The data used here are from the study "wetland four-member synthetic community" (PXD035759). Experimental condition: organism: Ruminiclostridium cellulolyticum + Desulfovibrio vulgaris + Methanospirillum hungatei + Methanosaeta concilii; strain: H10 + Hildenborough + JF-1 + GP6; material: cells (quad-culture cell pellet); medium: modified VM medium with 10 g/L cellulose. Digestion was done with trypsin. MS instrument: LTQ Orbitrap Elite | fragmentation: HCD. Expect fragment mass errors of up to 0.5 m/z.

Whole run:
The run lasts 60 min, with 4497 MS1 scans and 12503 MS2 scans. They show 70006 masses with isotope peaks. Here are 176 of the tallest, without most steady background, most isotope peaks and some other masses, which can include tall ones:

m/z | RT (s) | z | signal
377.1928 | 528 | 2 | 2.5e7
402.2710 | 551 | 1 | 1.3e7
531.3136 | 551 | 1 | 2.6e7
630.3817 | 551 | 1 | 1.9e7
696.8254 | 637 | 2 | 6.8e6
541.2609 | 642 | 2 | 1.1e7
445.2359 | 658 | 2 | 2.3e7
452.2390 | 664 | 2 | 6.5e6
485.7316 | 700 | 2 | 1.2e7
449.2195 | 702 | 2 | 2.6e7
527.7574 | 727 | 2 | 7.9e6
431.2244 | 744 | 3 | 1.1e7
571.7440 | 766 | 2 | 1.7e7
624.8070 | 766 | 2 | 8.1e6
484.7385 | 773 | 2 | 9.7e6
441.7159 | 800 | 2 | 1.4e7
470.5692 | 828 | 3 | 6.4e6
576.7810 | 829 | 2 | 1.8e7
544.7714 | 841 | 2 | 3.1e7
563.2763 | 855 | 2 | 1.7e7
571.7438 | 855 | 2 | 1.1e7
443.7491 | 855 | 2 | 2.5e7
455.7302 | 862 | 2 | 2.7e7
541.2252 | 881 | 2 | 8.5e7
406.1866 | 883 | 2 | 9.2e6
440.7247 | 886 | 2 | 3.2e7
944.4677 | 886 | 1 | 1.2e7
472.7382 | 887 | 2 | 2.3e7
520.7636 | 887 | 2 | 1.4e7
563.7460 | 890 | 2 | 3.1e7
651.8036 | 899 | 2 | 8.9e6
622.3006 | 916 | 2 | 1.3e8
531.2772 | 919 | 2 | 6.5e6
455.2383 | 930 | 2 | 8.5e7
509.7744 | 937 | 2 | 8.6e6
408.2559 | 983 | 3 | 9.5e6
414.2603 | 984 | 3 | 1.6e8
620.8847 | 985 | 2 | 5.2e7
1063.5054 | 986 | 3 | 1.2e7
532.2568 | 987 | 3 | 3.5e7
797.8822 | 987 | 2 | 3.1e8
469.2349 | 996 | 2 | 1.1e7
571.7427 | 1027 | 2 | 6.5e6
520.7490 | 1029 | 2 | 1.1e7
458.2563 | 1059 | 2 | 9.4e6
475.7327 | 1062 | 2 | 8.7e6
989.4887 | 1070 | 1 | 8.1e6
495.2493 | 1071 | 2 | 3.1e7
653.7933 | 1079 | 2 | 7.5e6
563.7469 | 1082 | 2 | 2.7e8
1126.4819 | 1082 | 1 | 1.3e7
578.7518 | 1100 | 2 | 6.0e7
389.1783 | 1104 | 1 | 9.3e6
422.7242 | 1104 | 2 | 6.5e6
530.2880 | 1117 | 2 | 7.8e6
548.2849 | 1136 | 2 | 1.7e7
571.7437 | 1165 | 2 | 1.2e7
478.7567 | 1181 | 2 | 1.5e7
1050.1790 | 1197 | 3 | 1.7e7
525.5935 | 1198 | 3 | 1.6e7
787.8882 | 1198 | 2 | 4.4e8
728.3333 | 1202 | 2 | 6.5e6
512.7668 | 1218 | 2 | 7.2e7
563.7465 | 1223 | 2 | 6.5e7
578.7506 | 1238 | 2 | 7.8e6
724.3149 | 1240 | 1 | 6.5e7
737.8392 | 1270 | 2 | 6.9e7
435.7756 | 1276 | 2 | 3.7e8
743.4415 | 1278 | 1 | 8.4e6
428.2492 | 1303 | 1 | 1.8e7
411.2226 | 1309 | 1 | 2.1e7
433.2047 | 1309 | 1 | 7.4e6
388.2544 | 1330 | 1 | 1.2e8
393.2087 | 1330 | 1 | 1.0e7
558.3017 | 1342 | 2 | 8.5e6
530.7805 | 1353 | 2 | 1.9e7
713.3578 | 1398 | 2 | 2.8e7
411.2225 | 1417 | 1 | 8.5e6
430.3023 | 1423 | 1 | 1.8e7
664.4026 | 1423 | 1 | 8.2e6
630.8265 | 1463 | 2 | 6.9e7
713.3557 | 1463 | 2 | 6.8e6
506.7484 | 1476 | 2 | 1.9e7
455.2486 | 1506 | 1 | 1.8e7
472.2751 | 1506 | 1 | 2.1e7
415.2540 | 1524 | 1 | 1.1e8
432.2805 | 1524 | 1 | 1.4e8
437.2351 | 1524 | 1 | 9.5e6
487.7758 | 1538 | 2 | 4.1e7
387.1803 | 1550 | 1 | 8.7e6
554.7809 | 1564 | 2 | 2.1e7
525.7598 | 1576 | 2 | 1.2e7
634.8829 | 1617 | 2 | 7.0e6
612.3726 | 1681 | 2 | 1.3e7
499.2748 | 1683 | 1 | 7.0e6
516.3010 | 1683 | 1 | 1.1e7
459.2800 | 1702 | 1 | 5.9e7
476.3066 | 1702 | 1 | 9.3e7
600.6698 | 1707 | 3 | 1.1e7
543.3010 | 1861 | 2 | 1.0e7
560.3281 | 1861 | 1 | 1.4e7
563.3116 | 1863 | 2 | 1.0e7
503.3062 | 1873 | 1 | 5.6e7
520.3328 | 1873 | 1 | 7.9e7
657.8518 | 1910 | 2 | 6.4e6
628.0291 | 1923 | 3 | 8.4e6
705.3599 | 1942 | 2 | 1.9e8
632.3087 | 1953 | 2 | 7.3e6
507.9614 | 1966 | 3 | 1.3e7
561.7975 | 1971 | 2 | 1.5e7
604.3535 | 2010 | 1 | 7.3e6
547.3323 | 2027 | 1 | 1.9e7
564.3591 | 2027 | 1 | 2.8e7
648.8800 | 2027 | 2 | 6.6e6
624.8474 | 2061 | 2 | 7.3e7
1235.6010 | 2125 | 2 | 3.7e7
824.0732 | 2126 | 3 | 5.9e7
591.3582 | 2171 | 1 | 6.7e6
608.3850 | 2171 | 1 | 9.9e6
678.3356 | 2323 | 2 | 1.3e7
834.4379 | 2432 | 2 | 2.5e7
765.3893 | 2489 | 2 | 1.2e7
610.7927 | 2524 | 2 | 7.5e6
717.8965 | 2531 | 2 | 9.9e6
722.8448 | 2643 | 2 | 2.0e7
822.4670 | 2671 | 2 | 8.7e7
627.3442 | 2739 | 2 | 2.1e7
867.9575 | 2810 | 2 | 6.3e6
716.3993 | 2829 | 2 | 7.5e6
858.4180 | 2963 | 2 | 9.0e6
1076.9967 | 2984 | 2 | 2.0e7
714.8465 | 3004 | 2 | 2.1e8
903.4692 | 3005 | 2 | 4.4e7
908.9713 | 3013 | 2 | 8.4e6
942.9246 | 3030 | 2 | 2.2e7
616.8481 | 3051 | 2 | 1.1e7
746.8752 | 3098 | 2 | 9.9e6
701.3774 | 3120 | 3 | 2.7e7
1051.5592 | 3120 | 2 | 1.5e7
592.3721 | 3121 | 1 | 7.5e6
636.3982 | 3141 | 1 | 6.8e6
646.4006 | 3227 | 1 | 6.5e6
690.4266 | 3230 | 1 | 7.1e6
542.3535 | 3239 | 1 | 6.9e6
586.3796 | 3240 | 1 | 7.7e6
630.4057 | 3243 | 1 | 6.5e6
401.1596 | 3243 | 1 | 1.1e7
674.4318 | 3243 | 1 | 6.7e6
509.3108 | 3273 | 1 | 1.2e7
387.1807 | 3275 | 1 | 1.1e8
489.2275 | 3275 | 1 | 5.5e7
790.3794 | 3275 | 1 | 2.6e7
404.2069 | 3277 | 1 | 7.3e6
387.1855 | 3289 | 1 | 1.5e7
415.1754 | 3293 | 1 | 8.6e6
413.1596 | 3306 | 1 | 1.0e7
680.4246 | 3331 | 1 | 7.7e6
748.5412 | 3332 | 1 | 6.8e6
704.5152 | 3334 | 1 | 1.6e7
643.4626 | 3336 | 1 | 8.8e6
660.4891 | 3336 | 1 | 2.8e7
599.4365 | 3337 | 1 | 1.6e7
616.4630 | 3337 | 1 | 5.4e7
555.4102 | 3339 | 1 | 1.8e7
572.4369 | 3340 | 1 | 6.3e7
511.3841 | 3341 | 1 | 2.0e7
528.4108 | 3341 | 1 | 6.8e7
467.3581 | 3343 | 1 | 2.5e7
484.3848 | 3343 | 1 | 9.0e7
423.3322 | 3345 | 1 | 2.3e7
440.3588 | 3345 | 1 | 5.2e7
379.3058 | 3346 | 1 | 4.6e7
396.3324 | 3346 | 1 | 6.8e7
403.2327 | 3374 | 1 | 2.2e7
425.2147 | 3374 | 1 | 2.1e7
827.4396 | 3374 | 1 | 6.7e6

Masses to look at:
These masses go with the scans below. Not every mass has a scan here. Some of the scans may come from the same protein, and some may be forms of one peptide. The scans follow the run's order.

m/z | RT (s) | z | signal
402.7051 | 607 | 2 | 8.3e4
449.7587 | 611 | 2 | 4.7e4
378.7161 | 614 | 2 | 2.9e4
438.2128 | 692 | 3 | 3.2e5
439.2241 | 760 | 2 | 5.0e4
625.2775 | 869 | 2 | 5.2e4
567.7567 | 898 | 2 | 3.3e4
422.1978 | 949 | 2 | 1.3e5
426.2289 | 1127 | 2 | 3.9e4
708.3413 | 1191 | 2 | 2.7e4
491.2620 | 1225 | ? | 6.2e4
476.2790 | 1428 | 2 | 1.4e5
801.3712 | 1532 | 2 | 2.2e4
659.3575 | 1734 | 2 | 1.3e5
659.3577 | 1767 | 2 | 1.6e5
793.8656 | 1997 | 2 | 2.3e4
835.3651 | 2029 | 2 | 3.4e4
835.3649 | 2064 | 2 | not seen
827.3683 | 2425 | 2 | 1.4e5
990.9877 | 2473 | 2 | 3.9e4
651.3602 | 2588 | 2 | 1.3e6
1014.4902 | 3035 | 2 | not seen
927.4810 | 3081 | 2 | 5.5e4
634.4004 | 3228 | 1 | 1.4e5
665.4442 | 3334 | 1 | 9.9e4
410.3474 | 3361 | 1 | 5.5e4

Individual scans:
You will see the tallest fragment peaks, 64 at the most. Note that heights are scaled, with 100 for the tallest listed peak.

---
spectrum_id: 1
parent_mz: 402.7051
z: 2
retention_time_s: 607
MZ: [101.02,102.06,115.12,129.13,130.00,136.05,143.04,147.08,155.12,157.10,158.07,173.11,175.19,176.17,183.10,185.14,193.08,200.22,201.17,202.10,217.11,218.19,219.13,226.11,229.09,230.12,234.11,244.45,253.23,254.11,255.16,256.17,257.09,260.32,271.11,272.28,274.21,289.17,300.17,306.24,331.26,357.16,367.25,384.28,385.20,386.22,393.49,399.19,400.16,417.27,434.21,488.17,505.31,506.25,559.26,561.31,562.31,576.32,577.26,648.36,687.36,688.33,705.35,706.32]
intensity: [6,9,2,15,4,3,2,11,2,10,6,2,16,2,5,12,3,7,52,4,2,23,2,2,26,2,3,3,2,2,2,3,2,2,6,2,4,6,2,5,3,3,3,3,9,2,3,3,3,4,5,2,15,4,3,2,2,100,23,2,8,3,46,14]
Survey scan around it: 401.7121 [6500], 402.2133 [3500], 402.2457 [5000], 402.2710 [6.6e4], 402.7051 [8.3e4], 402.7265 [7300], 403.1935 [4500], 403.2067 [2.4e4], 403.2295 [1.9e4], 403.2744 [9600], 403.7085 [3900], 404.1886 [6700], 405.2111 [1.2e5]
Annotated peaks:
576.32 → y5
201.17 → a2
705.35 → y6
229.09 → b2
577.26 → y5 M+1
175.19 → y1
505.31 → y4
706.32 → y6 M+1
157.10 → y1-H2O
687.36 → y6-H2O
306.24 → y2
434.21 → y3
506.25 → y4 M+1
559.26 → y5-NH3
300.17 → b3
Candidates, best first: {"VEAAQMR": "99%"}
Source protein: Outer membrane protein OmpH, putative (DVU_2370, Q729I1, Nitratidesulfovibrio vulgaris)

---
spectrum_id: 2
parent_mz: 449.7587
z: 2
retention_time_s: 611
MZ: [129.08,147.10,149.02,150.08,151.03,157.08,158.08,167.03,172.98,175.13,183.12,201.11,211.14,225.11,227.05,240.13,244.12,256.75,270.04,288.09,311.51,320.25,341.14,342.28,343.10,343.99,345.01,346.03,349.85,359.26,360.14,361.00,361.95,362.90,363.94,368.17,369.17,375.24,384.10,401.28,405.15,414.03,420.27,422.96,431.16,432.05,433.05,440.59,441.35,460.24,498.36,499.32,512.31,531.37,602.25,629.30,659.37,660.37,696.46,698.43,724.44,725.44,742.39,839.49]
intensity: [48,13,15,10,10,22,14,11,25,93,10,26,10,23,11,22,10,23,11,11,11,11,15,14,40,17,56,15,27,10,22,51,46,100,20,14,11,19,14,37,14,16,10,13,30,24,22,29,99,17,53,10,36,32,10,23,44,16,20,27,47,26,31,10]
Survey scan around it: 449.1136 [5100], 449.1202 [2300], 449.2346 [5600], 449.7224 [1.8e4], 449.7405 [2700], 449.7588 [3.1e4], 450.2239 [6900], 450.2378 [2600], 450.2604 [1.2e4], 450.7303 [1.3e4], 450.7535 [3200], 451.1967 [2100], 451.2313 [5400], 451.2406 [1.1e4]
Annotated peaks:
362.90 → b6^2 or y6-H2O^2
175.13 → y1
498.36 → b4
129.08 → a1
724.44 → b6
401.28 → y3
742.39 → y6
629.30 → y5
499.32 → b4 M+1
Candidates, best first: {"RIVEPER": "98%"}
Source protein: Glutamate dehydrogenase (Ccel_2430, B8I5M4)

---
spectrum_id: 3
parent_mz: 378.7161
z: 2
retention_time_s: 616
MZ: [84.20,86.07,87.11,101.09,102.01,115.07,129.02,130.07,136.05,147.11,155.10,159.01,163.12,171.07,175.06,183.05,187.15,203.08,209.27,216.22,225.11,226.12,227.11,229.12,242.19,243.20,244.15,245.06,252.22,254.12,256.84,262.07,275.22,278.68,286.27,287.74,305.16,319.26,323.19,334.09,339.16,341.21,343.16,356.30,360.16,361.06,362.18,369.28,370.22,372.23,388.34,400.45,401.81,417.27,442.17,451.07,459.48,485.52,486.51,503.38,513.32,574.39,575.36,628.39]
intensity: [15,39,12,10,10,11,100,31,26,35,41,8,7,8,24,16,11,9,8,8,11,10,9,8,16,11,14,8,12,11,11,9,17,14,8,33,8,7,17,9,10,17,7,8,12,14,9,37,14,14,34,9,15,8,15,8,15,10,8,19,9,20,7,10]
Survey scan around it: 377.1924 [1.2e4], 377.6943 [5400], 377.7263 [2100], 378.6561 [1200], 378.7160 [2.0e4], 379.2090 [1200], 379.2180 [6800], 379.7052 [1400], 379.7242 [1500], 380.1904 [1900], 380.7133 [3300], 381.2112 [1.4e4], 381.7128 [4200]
Annotated peaks:
155.10 → a2
86.07 → immonium L/I
147.11 → y1
388.34 → y3
287.74 → y5^2
574.39 → y5
503.38 → y4
323.19 → y6^2
275.22 → y2
183.05 → b2
252.22 → y4^2
254.12 → b3
628.39 → y6-NH3
575.36 → y5 M+1
Candidates, best first: {"[-17.0265]-QAADLKK": "95%"}
Source protein: Outer membrane protein OmpH, putative (DVU_2370, Q729I1, Nitratidesulfovibrio vulgaris)

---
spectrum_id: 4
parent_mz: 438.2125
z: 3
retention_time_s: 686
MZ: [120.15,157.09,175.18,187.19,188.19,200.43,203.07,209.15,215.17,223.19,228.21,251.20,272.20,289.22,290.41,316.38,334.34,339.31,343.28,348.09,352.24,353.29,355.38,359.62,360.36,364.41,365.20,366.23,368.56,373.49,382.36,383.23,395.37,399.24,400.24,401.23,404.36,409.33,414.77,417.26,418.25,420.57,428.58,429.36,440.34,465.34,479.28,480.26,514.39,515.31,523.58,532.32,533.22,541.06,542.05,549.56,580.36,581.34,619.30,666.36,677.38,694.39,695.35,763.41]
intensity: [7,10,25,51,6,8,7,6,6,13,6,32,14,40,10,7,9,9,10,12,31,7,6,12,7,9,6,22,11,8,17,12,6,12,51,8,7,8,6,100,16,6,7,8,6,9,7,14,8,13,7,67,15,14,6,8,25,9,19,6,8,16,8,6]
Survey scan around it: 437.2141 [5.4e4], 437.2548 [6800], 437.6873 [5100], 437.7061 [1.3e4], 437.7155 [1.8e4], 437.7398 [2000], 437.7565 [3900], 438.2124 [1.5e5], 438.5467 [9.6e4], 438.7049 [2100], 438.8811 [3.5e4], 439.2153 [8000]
Annotated peaks:
417.26 → y3
532.32 → y4
400.24 → y3-NH3
187.19 → a2
289.22 → y2
352.24 → b3
580.36 → b5
175.18 → y1
619.30 → y5
382.36 → b7-H2O^2
418.25 → y3 M+1
694.39 → b6
533.22 → y4 M+1
272.20 → y2-NH3
515.31 → y4-NH3
399.24 → y3-H2O
465.34 → b4
581.34 → b5 M+1
401.23 → y3-NH3 M+1
695.35 → b6 M+1
677.38 → b6-NH3
353.29 → b3 M+1
215.17 → b2
763.41 → b7-H2O
209.15 → y3^2
Candidates, best first: {"TIHLDNSDQNR": "99%"}
Source protein: Regulatory protein, MerR (Ccel_0091, B8I4C5)

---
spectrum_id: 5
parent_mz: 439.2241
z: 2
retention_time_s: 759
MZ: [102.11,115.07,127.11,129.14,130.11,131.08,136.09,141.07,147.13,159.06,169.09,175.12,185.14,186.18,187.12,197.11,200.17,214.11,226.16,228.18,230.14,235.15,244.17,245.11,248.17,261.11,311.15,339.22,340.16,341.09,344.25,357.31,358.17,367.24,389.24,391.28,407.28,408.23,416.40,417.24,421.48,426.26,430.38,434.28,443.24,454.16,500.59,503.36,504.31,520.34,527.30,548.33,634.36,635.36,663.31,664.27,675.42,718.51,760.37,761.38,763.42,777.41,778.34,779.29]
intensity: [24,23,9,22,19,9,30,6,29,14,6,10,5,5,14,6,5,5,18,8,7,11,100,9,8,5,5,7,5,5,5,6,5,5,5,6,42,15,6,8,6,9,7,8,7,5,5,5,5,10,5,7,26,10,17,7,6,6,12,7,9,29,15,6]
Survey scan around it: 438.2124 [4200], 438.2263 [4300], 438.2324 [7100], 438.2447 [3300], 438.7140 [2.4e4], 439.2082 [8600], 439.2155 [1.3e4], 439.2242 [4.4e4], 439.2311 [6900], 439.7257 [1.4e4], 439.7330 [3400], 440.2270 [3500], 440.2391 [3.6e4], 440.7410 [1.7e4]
Annotated peaks:
244.17 → y2
407.28 → y3
136.09 → immonium Y
147.13 → y1
634.36 → y5
115.07 → b2
129.14 → y1-H2O
226.16 → y2-H2O or b3-H2O
408.23 → y3 M+1
635.36 → y5 M+1
520.34 → y4
763.42 → y6
443.24 → a5
358.17 → b4
503.36 → y4-NH3
389.24 → y3-H2O
341.09 → b4-NH3
454.16 → b5-NH3
Candidates, best first: {"GGENIYPK": "99%"}
Source protein: AMP-dependent synthetase and ligase (Ccel_1862, B8I367)

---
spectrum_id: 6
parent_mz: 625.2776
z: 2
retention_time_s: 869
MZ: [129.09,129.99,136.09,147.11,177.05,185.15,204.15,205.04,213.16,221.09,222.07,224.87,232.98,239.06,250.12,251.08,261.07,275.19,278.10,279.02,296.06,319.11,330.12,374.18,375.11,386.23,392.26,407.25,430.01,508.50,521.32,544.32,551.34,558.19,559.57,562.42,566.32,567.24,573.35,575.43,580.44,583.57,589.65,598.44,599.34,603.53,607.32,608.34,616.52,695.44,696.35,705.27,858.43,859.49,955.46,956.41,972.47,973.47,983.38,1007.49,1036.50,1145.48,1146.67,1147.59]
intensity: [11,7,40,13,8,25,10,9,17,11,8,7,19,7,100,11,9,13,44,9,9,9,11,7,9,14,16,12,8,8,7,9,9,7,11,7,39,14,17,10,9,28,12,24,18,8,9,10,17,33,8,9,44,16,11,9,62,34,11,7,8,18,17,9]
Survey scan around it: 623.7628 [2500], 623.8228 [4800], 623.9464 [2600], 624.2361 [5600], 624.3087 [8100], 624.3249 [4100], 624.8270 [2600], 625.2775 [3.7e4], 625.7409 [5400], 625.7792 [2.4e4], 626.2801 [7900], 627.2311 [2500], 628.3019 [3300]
Annotated peaks:
250.12 → a2
972.47 → y7
278.10 → b2
858.43 → y6
136.09 → immonium Y
566.32 → y4
973.47 → y7 M+1
695.44 → y5
616.52 → precursor-H2O^2
859.49 → y6 M+1
392.26 → b3
386.23 → y3-NH3
567.24 → y4 M+1
275.19 → y2
147.11 → y1
955.46 → y7-NH3
129.09 → y1-H2O
261.07 → b2-NH3
375.11 → b3-NH3
430.01 → y6^2
696.35 → y5 M+1
374.18 → b3-H2O
Candidates, best first: {"NYNYEYQQK": "99%"}
Source protein: NAD-dependent epimerase/dehydratase (Ccel_0969, B8I971)

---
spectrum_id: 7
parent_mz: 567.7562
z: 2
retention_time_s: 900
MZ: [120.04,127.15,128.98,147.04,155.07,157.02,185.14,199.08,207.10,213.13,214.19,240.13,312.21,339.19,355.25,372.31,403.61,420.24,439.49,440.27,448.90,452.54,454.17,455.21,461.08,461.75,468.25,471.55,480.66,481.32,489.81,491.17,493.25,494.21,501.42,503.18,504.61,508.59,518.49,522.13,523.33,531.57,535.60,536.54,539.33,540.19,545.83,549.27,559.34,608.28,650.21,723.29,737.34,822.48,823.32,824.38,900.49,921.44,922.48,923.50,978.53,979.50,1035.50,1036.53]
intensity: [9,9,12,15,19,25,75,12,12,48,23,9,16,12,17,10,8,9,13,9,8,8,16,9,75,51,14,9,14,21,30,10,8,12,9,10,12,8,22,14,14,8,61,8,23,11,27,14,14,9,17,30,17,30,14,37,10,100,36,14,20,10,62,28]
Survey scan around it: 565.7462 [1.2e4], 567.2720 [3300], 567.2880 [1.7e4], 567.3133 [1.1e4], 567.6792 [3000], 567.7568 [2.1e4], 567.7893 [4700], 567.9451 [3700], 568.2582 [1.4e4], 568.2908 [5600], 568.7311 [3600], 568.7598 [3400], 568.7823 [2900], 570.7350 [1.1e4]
Annotated peaks:
921.44 → y8
461.08 → y8^2
1035.50 → y10
824.38 → y7
922.48 → y8 M+1
489.81 → y9^2
1036.53 → y10 M+1
157.02 → b2
214.19 → b3
518.49 → y10^2
978.53 → y9
650.21 → y5
737.34 → y6
147.04 → y1
979.50 → y9 M+1
420.24 → y3
452.54 → y8-H2O^2
403.61 → y7-H2O^2
Candidates, best first: {"VGGPSSDDSWK": "99%"}
Source protein: Glucanase (cel9Q, Q0PRN4)

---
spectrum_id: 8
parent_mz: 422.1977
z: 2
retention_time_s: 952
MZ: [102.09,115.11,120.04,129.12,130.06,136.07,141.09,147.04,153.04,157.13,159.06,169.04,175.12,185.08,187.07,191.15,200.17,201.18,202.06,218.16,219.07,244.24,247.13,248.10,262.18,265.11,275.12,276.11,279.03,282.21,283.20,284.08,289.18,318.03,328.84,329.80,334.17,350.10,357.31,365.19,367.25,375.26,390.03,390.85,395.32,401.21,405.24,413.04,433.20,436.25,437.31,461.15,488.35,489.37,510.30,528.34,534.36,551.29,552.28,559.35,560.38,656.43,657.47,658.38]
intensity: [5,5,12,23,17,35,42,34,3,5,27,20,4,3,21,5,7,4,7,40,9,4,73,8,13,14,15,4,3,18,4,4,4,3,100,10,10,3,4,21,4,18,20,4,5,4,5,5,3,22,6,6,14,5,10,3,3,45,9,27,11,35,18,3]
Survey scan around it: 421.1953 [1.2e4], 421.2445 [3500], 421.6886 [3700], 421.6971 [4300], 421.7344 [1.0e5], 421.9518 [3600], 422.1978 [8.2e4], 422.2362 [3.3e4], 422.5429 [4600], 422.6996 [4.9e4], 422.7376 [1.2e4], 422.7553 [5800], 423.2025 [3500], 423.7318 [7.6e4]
Annotated peaks:
551.29 → y5
218.16 → y2
136.07 → immonium Y
147.04 → y1
129.12 → y1-H2O
436.25 → y4
365.19 → y3
390.03 → b3-H2O
275.12 → b2-H2O
265.11 → a2
120.04 → immonium F
552.28 → y5 M+1
200.17 → y2-H2O
461.15 → b4-H2O
437.31 → y4 M+1
102.09 → a1
390.85 → b3-H2O M+1
Candidates, best first: {"EYDAFAK": "99%"}
Source protein: Tail tape meausure protein, putative (DVU_2157, Q72A40, Nitratidesulfovibrio vulgaris)

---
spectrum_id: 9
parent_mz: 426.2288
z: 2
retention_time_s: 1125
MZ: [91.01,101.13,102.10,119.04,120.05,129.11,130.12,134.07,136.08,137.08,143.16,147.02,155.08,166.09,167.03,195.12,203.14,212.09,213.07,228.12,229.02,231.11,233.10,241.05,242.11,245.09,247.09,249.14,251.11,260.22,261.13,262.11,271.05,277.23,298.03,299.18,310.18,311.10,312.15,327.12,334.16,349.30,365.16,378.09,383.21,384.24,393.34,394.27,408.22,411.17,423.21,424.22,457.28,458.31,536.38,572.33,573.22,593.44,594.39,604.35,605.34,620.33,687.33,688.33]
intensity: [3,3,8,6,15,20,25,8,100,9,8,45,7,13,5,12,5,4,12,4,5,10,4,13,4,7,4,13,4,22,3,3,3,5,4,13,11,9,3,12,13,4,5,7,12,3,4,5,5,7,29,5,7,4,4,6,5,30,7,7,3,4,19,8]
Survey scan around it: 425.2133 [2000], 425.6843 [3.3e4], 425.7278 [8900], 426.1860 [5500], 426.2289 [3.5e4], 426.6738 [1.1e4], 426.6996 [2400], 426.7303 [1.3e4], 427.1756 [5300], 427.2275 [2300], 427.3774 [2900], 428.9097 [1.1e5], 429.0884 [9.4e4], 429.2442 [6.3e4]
Annotated peaks:
136.08 → immonium Y
147.02 → y1
593.44 → y5
423.21 → y3
130.12 → y1-NH3
260.22 → y2
129.11 → y1-H2O
687.33 → b6-H2O
241.05 → b2-H2O
231.11 → a2
688.33 → b6-H2O M+1
102.10 → a1
594.39 → y5 M+1
411.17 → b4-H2O
424.22 → y3 M+1
536.38 → y4
298.03 → b3-H2O
Candidates, best first: {"EEGLYIK": "95%"}
Source protein: Prephenate dehydratase (pheA, B8I4B2)

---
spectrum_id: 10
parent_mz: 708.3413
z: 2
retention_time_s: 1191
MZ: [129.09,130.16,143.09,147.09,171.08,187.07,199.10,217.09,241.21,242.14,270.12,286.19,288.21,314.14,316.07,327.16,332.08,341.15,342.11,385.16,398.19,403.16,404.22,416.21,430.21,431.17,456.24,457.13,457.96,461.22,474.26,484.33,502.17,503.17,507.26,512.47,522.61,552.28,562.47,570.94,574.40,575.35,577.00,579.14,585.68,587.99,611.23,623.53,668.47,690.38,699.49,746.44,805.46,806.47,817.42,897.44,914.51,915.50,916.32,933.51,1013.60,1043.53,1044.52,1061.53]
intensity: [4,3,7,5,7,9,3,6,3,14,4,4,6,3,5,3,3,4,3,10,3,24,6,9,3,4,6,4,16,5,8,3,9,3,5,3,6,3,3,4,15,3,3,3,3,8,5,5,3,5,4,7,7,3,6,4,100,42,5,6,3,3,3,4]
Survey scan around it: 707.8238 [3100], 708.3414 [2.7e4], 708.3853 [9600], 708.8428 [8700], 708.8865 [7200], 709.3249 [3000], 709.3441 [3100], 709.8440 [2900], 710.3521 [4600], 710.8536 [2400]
Annotated peaks:
914.51 → y10
915.50 → y10 M+1
403.16 → b4
457.96 → y10^2
574.40 → y6
385.16 → b4-H2O
502.17 → b5
187.07 → b2
474.26 → a5
746.44 → y8
288.21 → b3
817.42 → y9
404.22 → y4
461.22 → y5
270.12 → b3-H2O
286.19 → y3-NH3
897.44 → y10-NH3
575.35 → y6 M+1
484.33 → b5-H2O
1013.60 → y11
503.17 → b5 M+1
Candidates, best first: {"ADTDVPAGDIGTGAR": "99%"}
Source protein: Glutamate dehydrogenase (Ccel_2430, B8I5M4)

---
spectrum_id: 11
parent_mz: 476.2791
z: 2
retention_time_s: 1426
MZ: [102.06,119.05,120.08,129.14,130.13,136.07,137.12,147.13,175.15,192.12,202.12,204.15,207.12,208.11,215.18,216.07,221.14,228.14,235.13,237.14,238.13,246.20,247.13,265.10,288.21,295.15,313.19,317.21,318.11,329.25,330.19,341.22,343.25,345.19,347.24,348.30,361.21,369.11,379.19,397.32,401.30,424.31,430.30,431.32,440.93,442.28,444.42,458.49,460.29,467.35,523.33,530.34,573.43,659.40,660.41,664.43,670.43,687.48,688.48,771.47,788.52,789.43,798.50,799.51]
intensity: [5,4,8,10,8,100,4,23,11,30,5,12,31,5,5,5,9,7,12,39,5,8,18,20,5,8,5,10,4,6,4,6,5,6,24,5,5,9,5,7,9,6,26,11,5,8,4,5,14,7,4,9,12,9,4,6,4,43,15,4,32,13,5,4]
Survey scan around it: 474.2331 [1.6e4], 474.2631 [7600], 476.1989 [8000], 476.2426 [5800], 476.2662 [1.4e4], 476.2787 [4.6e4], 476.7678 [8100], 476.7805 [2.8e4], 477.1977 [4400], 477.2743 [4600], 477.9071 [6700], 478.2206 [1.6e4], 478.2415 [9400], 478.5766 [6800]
Annotated peaks:
687.48 → y6
237.14 → a2
788.52 → y7
347.24 → y3
147.13 → y1
265.10 → b2
247.13 → b2-H2O
688.48 → y6 M+1
460.29 → y4
789.43 → y7 M+1
573.43 → y5
129.14 → y1-H2O
442.28 → y4-H2O
246.20 → y2
228.14 → y2-H2O
467.35 → precursor-H2O^2
329.25 → y3-H2O
361.21 → b3-H2O
379.19 → b3
771.47 → y7-NH3
670.43 → y6-NH3
Candidates, best first: {"YTNLITVK": "99%"}
Source protein: D-3-phosphoglycerate dehydrogenase (Ccel_1189, B8I0H1)

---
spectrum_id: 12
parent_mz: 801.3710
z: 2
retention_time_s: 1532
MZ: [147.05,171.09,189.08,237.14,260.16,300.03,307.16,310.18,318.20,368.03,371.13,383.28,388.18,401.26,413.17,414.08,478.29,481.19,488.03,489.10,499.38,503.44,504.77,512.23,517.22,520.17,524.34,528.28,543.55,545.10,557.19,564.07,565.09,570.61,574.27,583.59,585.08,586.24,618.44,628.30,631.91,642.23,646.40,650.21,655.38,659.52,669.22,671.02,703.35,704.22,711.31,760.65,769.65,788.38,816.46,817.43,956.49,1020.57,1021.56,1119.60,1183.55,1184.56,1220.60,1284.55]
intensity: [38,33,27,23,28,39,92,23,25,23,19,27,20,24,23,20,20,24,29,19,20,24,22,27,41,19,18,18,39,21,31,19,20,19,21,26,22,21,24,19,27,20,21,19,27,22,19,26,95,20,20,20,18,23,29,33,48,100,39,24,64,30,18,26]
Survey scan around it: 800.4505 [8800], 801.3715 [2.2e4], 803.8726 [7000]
Annotated peaks:
1020.57 → y9
703.35 → y6
1183.55 → y10
956.49 → b9
517.22 → y4
1021.56 → y9 M+1
300.03 → b3-H2O
147.05 → y1
171.09 → b2-H2O
1184.56 → y10 M+1
816.46 → y7
260.16 → y2
189.08 → b2
1284.55 → y11
318.20 → b3
646.40 → y5
388.18 → y3
704.22 → y6 M+1
628.30 → y5-H2O
Candidates, best first: {"TSETYGM[+15.9949]IGEEQLK": "99%"}
Source protein: D-3-phosphoglycerate dehydrogenase (Ccel_1189, B8I0H1)

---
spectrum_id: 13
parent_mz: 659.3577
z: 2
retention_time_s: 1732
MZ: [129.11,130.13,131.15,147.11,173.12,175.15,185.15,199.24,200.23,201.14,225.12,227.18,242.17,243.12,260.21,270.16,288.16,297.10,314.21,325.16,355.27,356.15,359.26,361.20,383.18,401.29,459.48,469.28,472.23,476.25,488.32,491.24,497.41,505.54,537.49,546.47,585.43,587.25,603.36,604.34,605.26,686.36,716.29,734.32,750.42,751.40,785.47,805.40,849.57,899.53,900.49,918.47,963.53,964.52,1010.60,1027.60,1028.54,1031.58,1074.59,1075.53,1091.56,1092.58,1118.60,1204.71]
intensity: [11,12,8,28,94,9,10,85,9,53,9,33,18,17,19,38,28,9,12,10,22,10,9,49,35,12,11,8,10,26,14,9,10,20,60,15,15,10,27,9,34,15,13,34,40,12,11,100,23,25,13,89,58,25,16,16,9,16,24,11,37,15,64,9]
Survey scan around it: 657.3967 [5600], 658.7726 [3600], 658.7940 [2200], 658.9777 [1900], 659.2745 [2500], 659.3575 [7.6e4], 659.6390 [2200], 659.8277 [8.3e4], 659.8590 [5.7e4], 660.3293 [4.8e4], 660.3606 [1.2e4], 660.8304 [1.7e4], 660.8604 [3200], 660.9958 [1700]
Annotated peaks:
199.24 → a2
963.53 → y8
750.42 → y6
1091.56 → y9
227.18 → b2
147.11 → y1
603.36 → y5
964.52 → y8 M+1
1074.59 → y9-NH3
849.57 → y7
355.27 → b3
260.21 → y2
242.17 → y2-H2O
1092.58 → y9 M+1
546.47 → y9^2
488.32 → y4
751.40 → y6 M+1
130.13 → y1-NH3
1075.53 → y9-NH3 M+1
129.11 → y1-H2O
604.34 → y5 M+1
359.26 → y3
1204.71 → y10
469.28 → b4
Candidates, best first: {"ILQNVM[+15.9949]DEVIK": "99%"}
Source protein: Glutamate dehydrogenase (Ccel_2430, B8I5M4)

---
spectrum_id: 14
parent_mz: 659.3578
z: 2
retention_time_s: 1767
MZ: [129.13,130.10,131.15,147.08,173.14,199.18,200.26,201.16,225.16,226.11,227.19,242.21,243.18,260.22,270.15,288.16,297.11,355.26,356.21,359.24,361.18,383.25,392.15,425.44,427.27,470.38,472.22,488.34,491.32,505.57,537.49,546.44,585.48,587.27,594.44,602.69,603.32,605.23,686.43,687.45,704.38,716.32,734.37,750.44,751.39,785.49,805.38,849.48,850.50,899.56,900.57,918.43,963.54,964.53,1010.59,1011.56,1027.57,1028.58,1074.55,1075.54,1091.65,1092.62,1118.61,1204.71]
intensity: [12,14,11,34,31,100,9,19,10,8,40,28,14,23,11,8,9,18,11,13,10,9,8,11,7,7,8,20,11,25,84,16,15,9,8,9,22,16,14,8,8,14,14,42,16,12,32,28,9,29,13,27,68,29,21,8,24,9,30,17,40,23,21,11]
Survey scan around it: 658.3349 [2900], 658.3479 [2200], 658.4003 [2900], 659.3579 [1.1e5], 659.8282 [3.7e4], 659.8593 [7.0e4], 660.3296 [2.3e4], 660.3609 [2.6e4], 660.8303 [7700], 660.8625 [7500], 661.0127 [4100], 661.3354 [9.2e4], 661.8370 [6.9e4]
The same precursor as scan 13. The peaks in common include that scan's y4, y5, y6, y7, y8, y9, y9^2 and y10.
Annotated peaks:
199.18 → a2
537.49 → y9-H2O^2
963.54 → y8
750.44 → y6
1091.65 → y9
227.19 → b2
147.08 → y1
1074.55 → y9-NH3
964.53 → y8 M+1
849.48 → y7
242.21 → y2-H2O
260.22 → y2
1092.62 → y9 M+1
603.32 → y5
488.34 → y4
355.26 → b3
1075.54 → y9-NH3 M+1
546.44 → y9^2
751.39 → y6 M+1
130.10 → y1-NH3
359.24 → y3
129.13 → y1-H2O
1204.71 → y10
425.44 → y7^2
850.50 → y7 M+1
470.38 → y4-H2O
Candidates, best first: {"ILQNVM[+15.9949]DEVIK": "99%"}
Source protein: Glutamate dehydrogenase (Ccel_2430, B8I5M4)

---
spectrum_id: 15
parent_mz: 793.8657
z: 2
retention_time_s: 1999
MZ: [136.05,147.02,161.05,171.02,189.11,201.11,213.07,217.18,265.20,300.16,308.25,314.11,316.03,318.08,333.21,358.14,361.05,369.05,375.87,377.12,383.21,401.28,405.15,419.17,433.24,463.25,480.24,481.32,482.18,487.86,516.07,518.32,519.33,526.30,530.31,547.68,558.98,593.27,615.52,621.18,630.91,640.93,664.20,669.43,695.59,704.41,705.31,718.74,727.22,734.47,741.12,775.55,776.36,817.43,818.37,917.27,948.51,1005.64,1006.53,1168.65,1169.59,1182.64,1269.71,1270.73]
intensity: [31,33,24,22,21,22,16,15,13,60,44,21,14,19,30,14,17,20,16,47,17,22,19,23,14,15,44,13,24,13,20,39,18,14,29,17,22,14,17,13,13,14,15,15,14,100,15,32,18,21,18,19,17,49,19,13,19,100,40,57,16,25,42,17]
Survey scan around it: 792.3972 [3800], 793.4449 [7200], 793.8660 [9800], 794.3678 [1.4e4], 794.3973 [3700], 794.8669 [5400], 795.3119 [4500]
Against scan 12, this peptide measures about 15.01 Da lighter. The peaks in common include scan 12's b2, b3 and y1. Moved by the same mass: that scan's y9 to 1005.64, y10 to 1168.65, y11 to 1269.71.
Annotated peaks:
1005.64 → y9
704.41 → y6
300.16 → b3-H2O
1168.65 → y10
817.43 → y7
1269.71 → y11
1006.53 → y9 M+1
518.32 → y4
147.02 → y1
136.05 → immonium Y
161.05 → a2
419.17 → b4
401.28 → b4-H2O
171.02 → b2-H2O
189.11 → b2
318.08 → b3
818.37 → y7 M+1
948.51 → y8
519.33 → y4 M+1
1270.73 → y11 M+1
1169.59 → y10 M+1
705.31 → y6 M+1
621.18 → b6-H2O
Candidates, best first: {"TSETYGMIGEEQ[+0.9840]LK": "95%"}
Source protein: D-3-phosphoglycerate dehydrogenase (Ccel_1189, B8I0H1)

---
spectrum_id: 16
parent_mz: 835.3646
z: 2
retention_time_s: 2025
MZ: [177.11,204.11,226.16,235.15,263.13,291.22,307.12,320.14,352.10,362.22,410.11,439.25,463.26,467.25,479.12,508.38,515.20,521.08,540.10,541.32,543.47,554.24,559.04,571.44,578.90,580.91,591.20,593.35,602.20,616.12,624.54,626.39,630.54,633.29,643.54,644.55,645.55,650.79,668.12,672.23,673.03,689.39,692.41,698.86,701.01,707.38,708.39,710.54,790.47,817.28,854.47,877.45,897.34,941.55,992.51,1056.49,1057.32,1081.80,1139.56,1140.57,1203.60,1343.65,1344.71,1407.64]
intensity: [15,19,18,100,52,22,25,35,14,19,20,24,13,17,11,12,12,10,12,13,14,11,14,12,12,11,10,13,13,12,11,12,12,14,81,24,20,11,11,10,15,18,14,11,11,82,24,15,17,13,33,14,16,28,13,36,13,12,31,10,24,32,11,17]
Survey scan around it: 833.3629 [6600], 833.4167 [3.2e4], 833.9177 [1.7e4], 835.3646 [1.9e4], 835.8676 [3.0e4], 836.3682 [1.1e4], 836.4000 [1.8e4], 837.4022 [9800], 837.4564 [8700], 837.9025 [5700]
Annotated peaks:
235.15 → a2
707.38 → y7
263.13 → b2
1056.49 → y10
320.14 → b3
854.47 → y8
941.55 → y9
708.39 → y7 M+1
439.25 → a4
1203.60 → y11
291.22 → y3
362.22 → y4
204.11 → y2
689.39 → y7-H2O
1407.64 → y13
467.25 → b4
593.35 → y6-NH3 or y11-H2O^2
463.26 → y5
1057.32 → y10 M+1
602.20 → y11^2
Candidates, best first: {"YVGFM[+15.9949]DSFPM[+15.9949]TASGK": "99%"}
Source protein: AMP-dependent synthetase and ligase (Ccel_1862, B8I367)

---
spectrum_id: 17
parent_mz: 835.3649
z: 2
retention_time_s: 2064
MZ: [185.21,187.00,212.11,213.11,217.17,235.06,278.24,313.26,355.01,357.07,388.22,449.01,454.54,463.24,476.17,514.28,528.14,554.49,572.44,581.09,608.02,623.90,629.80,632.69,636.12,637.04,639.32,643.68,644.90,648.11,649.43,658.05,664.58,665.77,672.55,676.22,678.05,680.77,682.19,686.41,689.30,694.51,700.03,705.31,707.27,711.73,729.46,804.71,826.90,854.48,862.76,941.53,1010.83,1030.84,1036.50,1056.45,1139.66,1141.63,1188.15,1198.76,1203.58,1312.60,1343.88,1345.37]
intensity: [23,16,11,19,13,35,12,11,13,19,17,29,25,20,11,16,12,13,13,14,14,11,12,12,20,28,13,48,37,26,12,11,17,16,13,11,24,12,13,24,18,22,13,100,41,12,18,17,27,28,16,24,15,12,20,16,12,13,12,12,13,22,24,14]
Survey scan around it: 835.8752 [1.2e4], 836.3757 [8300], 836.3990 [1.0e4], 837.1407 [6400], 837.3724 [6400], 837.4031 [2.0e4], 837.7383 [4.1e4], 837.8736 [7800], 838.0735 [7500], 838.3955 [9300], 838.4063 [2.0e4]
Same precursor as scan 16. Shared peaks include scan 16's y5, y7, y8, y9, y10 and y11.
Annotated peaks:
707.27 → y7
235.06 → a2
854.48 → y8
941.53 → y9
463.24 → y5
729.46 → b6
1056.45 → y10
1203.58 → y11
Candidates, best first: {"YVGFM[+15.9949]DSFPM[+15.9949]TASGK": "99%"}
Source protein: AMP-dependent synthetase and ligase (Ccel_1862, B8I367)

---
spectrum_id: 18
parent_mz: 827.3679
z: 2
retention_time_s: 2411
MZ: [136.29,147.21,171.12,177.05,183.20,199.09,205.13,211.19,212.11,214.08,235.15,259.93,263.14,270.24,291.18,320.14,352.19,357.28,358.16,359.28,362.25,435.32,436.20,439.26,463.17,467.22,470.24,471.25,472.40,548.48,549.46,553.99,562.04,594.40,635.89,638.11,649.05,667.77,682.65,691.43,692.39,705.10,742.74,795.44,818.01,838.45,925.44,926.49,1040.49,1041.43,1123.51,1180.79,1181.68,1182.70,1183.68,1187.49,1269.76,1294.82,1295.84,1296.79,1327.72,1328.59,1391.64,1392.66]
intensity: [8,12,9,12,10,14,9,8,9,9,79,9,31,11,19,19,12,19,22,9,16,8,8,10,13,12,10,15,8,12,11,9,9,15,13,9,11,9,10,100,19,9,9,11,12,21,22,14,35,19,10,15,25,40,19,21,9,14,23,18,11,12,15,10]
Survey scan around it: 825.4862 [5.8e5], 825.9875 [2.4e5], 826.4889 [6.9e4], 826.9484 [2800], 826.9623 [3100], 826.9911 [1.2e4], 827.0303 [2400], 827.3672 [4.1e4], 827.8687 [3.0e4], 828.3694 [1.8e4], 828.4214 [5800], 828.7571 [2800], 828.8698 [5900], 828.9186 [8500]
Against scan 16, the neutral mass is about 15.99 Da lighter. The peaks in common include that scan's b2, b3, b4, y3 and y4. Moved by the same mass: that scan's y7 to 691.43, y8 to 838.45, y9 to 925.44, y10 to 1040.49, y11 to 1187.49.
Annotated peaks:
691.43 → y7
235.15 → a2
1040.49 → y10
263.14 → b2
925.44 → y9
1187.49 → y11
838.45 → y8
320.14 → b3
291.18 → y3
1041.43 → y10 M+1
692.39 → y7 M+1
362.25 → y4
594.40 → y6 or y11^2
1391.64 → y13
926.49 → y9 M+1
463.17 → y5 or y9^2
147.21 → y1
467.22 → b4
1392.66 → y13 M+1
439.26 → a4
667.77 → y12^2
Candidates, best first: {"YVGFM[+15.9949]DSFPMTASGK": "99%"}
Source protein: AMP-dependent synthetase and ligase (Ccel_1862, B8I367)

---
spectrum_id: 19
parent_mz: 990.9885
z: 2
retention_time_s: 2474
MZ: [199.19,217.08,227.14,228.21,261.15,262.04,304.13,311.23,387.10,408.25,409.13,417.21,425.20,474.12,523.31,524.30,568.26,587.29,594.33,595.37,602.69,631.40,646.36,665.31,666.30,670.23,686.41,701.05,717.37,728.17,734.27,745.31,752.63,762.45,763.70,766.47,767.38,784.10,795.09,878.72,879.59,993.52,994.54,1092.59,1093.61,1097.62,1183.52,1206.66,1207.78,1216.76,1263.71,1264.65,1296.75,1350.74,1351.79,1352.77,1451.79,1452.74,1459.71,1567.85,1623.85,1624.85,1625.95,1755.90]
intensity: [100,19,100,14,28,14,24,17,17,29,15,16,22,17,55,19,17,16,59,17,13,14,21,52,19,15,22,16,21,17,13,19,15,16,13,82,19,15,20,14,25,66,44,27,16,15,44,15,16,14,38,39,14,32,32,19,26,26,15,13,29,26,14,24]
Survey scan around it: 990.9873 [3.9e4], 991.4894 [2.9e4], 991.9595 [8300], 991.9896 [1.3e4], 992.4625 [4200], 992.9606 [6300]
Annotated peaks:
199.19 → a2
227.14 → b2
766.47 → y7
993.52 → y9
594.33 → y5
523.31 → y4
665.31 → y6
994.54 → y9 M+1
1263.71 → y12
1351.79 → y13 M+1
1350.74 → y13
408.25 → y3
1623.85 → y16
261.15 → y2
1092.59 → y10
1452.74 → y14 M+1
1624.85 → y16 M+1
1451.79 → y14
879.59 → y8
717.37 → y14-H2O^2
767.38 → y7 M+1
666.30 → y6 M+1
524.30 → y4 M+1
595.37 → y5 M+1
1093.61 → y10 M+1
1206.66 → y11
784.10 → y15^2
631.40 → b6
Candidates, best first: {"ILMGDTSGNVNLTAADFNK": "99%"}
Source protein: Glucanase (cel9Q, Q0PRN4)

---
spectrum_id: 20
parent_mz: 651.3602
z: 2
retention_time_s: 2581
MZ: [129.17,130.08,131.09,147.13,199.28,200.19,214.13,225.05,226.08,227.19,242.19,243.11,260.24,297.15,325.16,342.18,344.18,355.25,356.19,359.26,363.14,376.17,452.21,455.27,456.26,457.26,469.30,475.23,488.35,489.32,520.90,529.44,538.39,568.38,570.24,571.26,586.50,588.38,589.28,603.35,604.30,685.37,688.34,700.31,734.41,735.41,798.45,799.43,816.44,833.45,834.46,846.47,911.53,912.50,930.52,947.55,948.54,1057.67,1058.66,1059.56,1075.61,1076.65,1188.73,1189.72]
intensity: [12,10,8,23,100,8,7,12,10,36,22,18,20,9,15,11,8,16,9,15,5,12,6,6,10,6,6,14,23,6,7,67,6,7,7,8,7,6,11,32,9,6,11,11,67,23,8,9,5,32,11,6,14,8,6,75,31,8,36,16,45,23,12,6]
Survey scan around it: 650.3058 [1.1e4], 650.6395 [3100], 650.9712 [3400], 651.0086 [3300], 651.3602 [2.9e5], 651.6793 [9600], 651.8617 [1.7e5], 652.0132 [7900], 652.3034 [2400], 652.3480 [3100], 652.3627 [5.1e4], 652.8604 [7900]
Relative to scan 13, this peptide measures about 16.00 Da lighter. The peaks in common include that scan's b2, b3, b4, y1, y2, y3, y4 and y5. Moved by the same mass, divided by the ion's charge: that scan's y6 to 734.41, y7 to 833.45, y8 to 947.55, y9 to 1075.61, y9^2 to 538.39.
Annotated peaks:
199.28 → a2
947.55 → y8
734.41 → y6
529.44 → y9-H2O^2
1075.61 → y9
227.19 → b2
833.45 → y7
603.35 → y5
948.54 → y8 M+1
147.13 → y1
1076.65 → y9 M+1
735.41 → y6 M+1
488.35 → y4
242.19 → y2-H2O
260.24 → y2
355.25 → b3
359.26 → y3
129.17 → y1-H2O
1188.73 → y10
834.46 → y7 M+1
342.18 → y3-NH3
604.30 → y5 M+1
568.38 → b5
930.52 → y8-NH3
538.39 → y9^2
469.30 → b4
452.21 → b4-NH3
489.32 → y4 M+1
1189.72 → y10 M+1
816.44 → y7-NH3
Candidates, best first: {"ILQNVMDEVIK": "99%"}
Source protein: Glutamate dehydrogenase (Ccel_2430, B8I5M4)

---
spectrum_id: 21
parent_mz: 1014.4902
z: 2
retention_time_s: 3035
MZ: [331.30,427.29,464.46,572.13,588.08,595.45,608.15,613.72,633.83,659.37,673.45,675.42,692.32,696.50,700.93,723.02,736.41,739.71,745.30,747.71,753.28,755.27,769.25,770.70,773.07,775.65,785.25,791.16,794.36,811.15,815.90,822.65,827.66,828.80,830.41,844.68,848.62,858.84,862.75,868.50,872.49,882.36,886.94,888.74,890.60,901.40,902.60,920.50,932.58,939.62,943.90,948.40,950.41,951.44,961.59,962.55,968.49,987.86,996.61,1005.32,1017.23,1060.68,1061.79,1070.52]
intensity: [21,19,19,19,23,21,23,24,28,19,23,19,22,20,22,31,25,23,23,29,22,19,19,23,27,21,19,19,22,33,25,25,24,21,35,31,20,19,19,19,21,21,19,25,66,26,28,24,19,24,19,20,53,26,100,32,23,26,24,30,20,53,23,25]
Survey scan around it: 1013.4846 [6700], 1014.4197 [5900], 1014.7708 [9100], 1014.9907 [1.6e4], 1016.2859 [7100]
Annotated peaks:
961.59 → y10
890.60 → y9
950.41 → b8-H2O or y18^2
1060.68 → y11
962.55 → y10 M+1
1061.79 → y11 M+1
608.15 → b5-H2O
968.49 → b8
868.50 → y17^2
464.46 → y4
Candidates, best first: {"EYGM[+15.9949]EDNLVAGANIAGFLK": "90%"}
Source protein: Glutamate dehydrogenase (Ccel_2430, B8I5M4)

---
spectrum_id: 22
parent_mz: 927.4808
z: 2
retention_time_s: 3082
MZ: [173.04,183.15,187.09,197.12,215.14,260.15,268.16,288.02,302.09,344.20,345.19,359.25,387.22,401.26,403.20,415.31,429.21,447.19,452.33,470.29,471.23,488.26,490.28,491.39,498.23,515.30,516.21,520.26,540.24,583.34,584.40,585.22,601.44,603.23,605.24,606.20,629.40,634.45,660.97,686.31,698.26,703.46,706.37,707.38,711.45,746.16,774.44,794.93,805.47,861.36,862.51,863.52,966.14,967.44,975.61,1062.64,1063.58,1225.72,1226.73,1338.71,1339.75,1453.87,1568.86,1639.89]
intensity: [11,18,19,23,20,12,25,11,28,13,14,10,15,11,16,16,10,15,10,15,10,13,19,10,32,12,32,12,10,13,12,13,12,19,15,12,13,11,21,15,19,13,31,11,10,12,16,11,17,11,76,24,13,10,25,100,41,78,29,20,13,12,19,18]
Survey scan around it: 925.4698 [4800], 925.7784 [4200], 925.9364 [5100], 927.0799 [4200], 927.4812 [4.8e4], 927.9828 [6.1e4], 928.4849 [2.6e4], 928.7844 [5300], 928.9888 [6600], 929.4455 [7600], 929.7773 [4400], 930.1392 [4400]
Annotated peaks:
1062.64 → y10
1225.72 → y11
862.51 → y8
1063.58 → y10 M+1
498.23 → b5-H2O
516.21 → b5
706.37 → y6
1226.73 → y11 M+1
268.16 → b3-H2O
975.61 → y9
863.52 → y8 M+1
197.12 → b2-H2O
1338.71 → y12
215.14 → b2
1568.86 → y14
490.28 → y4
187.09 → a2
1639.89 → y15
805.47 → y7
774.44 → b7-H2O
605.24 → y5
488.26 → a5
629.40 → b6
1339.75 → y12 M+1
1453.87 → y13
260.15 → y2
601.44 → a6
707.38 → y6 M+1
401.26 → b4
861.36 → b8-H2O
359.25 → y3
Candidates, best first: {"LTADDLYSLGVTDMVIK": "99%"}
Source protein: Acetyl-coenzyme A carboxylase carboxyl transferase subunit alpha (accA, B8I942)

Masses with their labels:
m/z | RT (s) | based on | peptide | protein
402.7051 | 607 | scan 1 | VEAAQMR | Outer membrane protein OmpH, putative (Q729I1)
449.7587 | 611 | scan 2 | RIVEPER | Glutamate dehydrogenase (B8I5M4)
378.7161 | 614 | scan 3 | [-17.0265]-QAADLKK | Outer membrane protein OmpH, putative (Q729I1)
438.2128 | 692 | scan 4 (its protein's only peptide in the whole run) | TIHLDNSDQNR | Regulatory protein, MerR (B8I4C5) (rests on one peptide)
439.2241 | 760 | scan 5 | GGENIYPK | AMP-dependent synthetase and ligase (B8I367)
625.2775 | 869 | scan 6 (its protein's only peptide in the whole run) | NYNYEYQQK | NAD-dependent epimerase/dehydratase (B8I971) (rests on one peptide)
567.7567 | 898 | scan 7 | VGGPSSDDSWK | cel9Q
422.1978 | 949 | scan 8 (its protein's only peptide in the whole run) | EYDAFAK | Tail tape meausure protein, putative (Q72A40) (rests on one peptide)
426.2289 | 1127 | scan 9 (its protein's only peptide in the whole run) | EEGLYIK | pheA (rests on one peptide)
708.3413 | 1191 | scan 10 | ADTDVPAGDIGTGAR | Glutamate dehydrogenase (B8I5M4)
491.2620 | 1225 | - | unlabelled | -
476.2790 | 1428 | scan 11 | YTNLITVK | D-3-phosphoglycerate dehydrogenase (B8I0H1)
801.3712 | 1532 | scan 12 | TSETYGM[+15.9949]IGEEQLK | D-3-phosphoglycerate dehydrogenase (B8I0H1)
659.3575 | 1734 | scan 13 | ILQNVM[+15.9949]DEVIK | Glutamate dehydrogenase (B8I5M4)
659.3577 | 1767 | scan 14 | ILQNVM[+15.9949]DEVIK | Glutamate dehydrogenase (B8I5M4)
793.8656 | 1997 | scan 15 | TSETYGMIGEEQ[+0.9840]LK | D-3-phosphoglycerate dehydrogenase (B8I0H1)
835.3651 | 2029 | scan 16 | YVGFM[+15.9949]DSFPM[+15.9949]TASGK | AMP-dependent synthetase and ligase (B8I367)
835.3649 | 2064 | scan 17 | YVGFM[+15.9949]DSFPM[+15.9949]TASGK | AMP-dependent synthetase and ligase (B8I367)
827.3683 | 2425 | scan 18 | YVGFM[+15.9949]DSFPMTASGK | AMP-dependent synthetase and ligase (B8I367)
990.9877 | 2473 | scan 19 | ILMGDTSGNVNLTAADFNK | cel9Q
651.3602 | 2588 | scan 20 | ILQNVMDEVIK | Glutamate dehydrogenase (B8I5M4)
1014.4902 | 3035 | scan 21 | EYGM[+15.9949]EDNLVAGANIAGFLK | Glutamate dehydrogenase (B8I5M4)
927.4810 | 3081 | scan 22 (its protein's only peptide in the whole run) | LTADDLYSLGVTDMVIK | accA (rests on one peptide)
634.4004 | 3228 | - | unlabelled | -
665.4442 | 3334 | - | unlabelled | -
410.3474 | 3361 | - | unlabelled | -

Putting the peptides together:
- Scans 1 and 3: 2 peptides of Outer membrane protein OmpH, putative (DVU_2370, Q729I1, Nitratidesulfovibrio vulgaris). These scans cover residues 62-68 and 110-116 of its 175 residues.
- Scans 2, 10, 13, 14, 20 and 21: 4 peptides of Glutamate dehydrogenase (Ccel_2430, B8I5M4). These scans cover residues 3-13, 50-56, 157-171 and 415-433 of its 445 residues.
- Scans 5, 16, 17 and 18: 2 peptides of AMP-dependent synthetase and ligase (Ccel_1862, B8I367). These scans cover residues 446-453 and 515-529 of its 554 residues.
- Scans 7 and 19: 2 peptides of Glucanase (cel9Q, Q0PRN4). These scans cover residues 430-440 and 678-696 of its 715 residues.
- Scans 11, 12 and 15: 2 peptides of D-3-phosphoglycerate dehydrogenase (Ccel_1189, B8I0H1). These scans cover residues 206-219 and 418-425 of its 535 residues.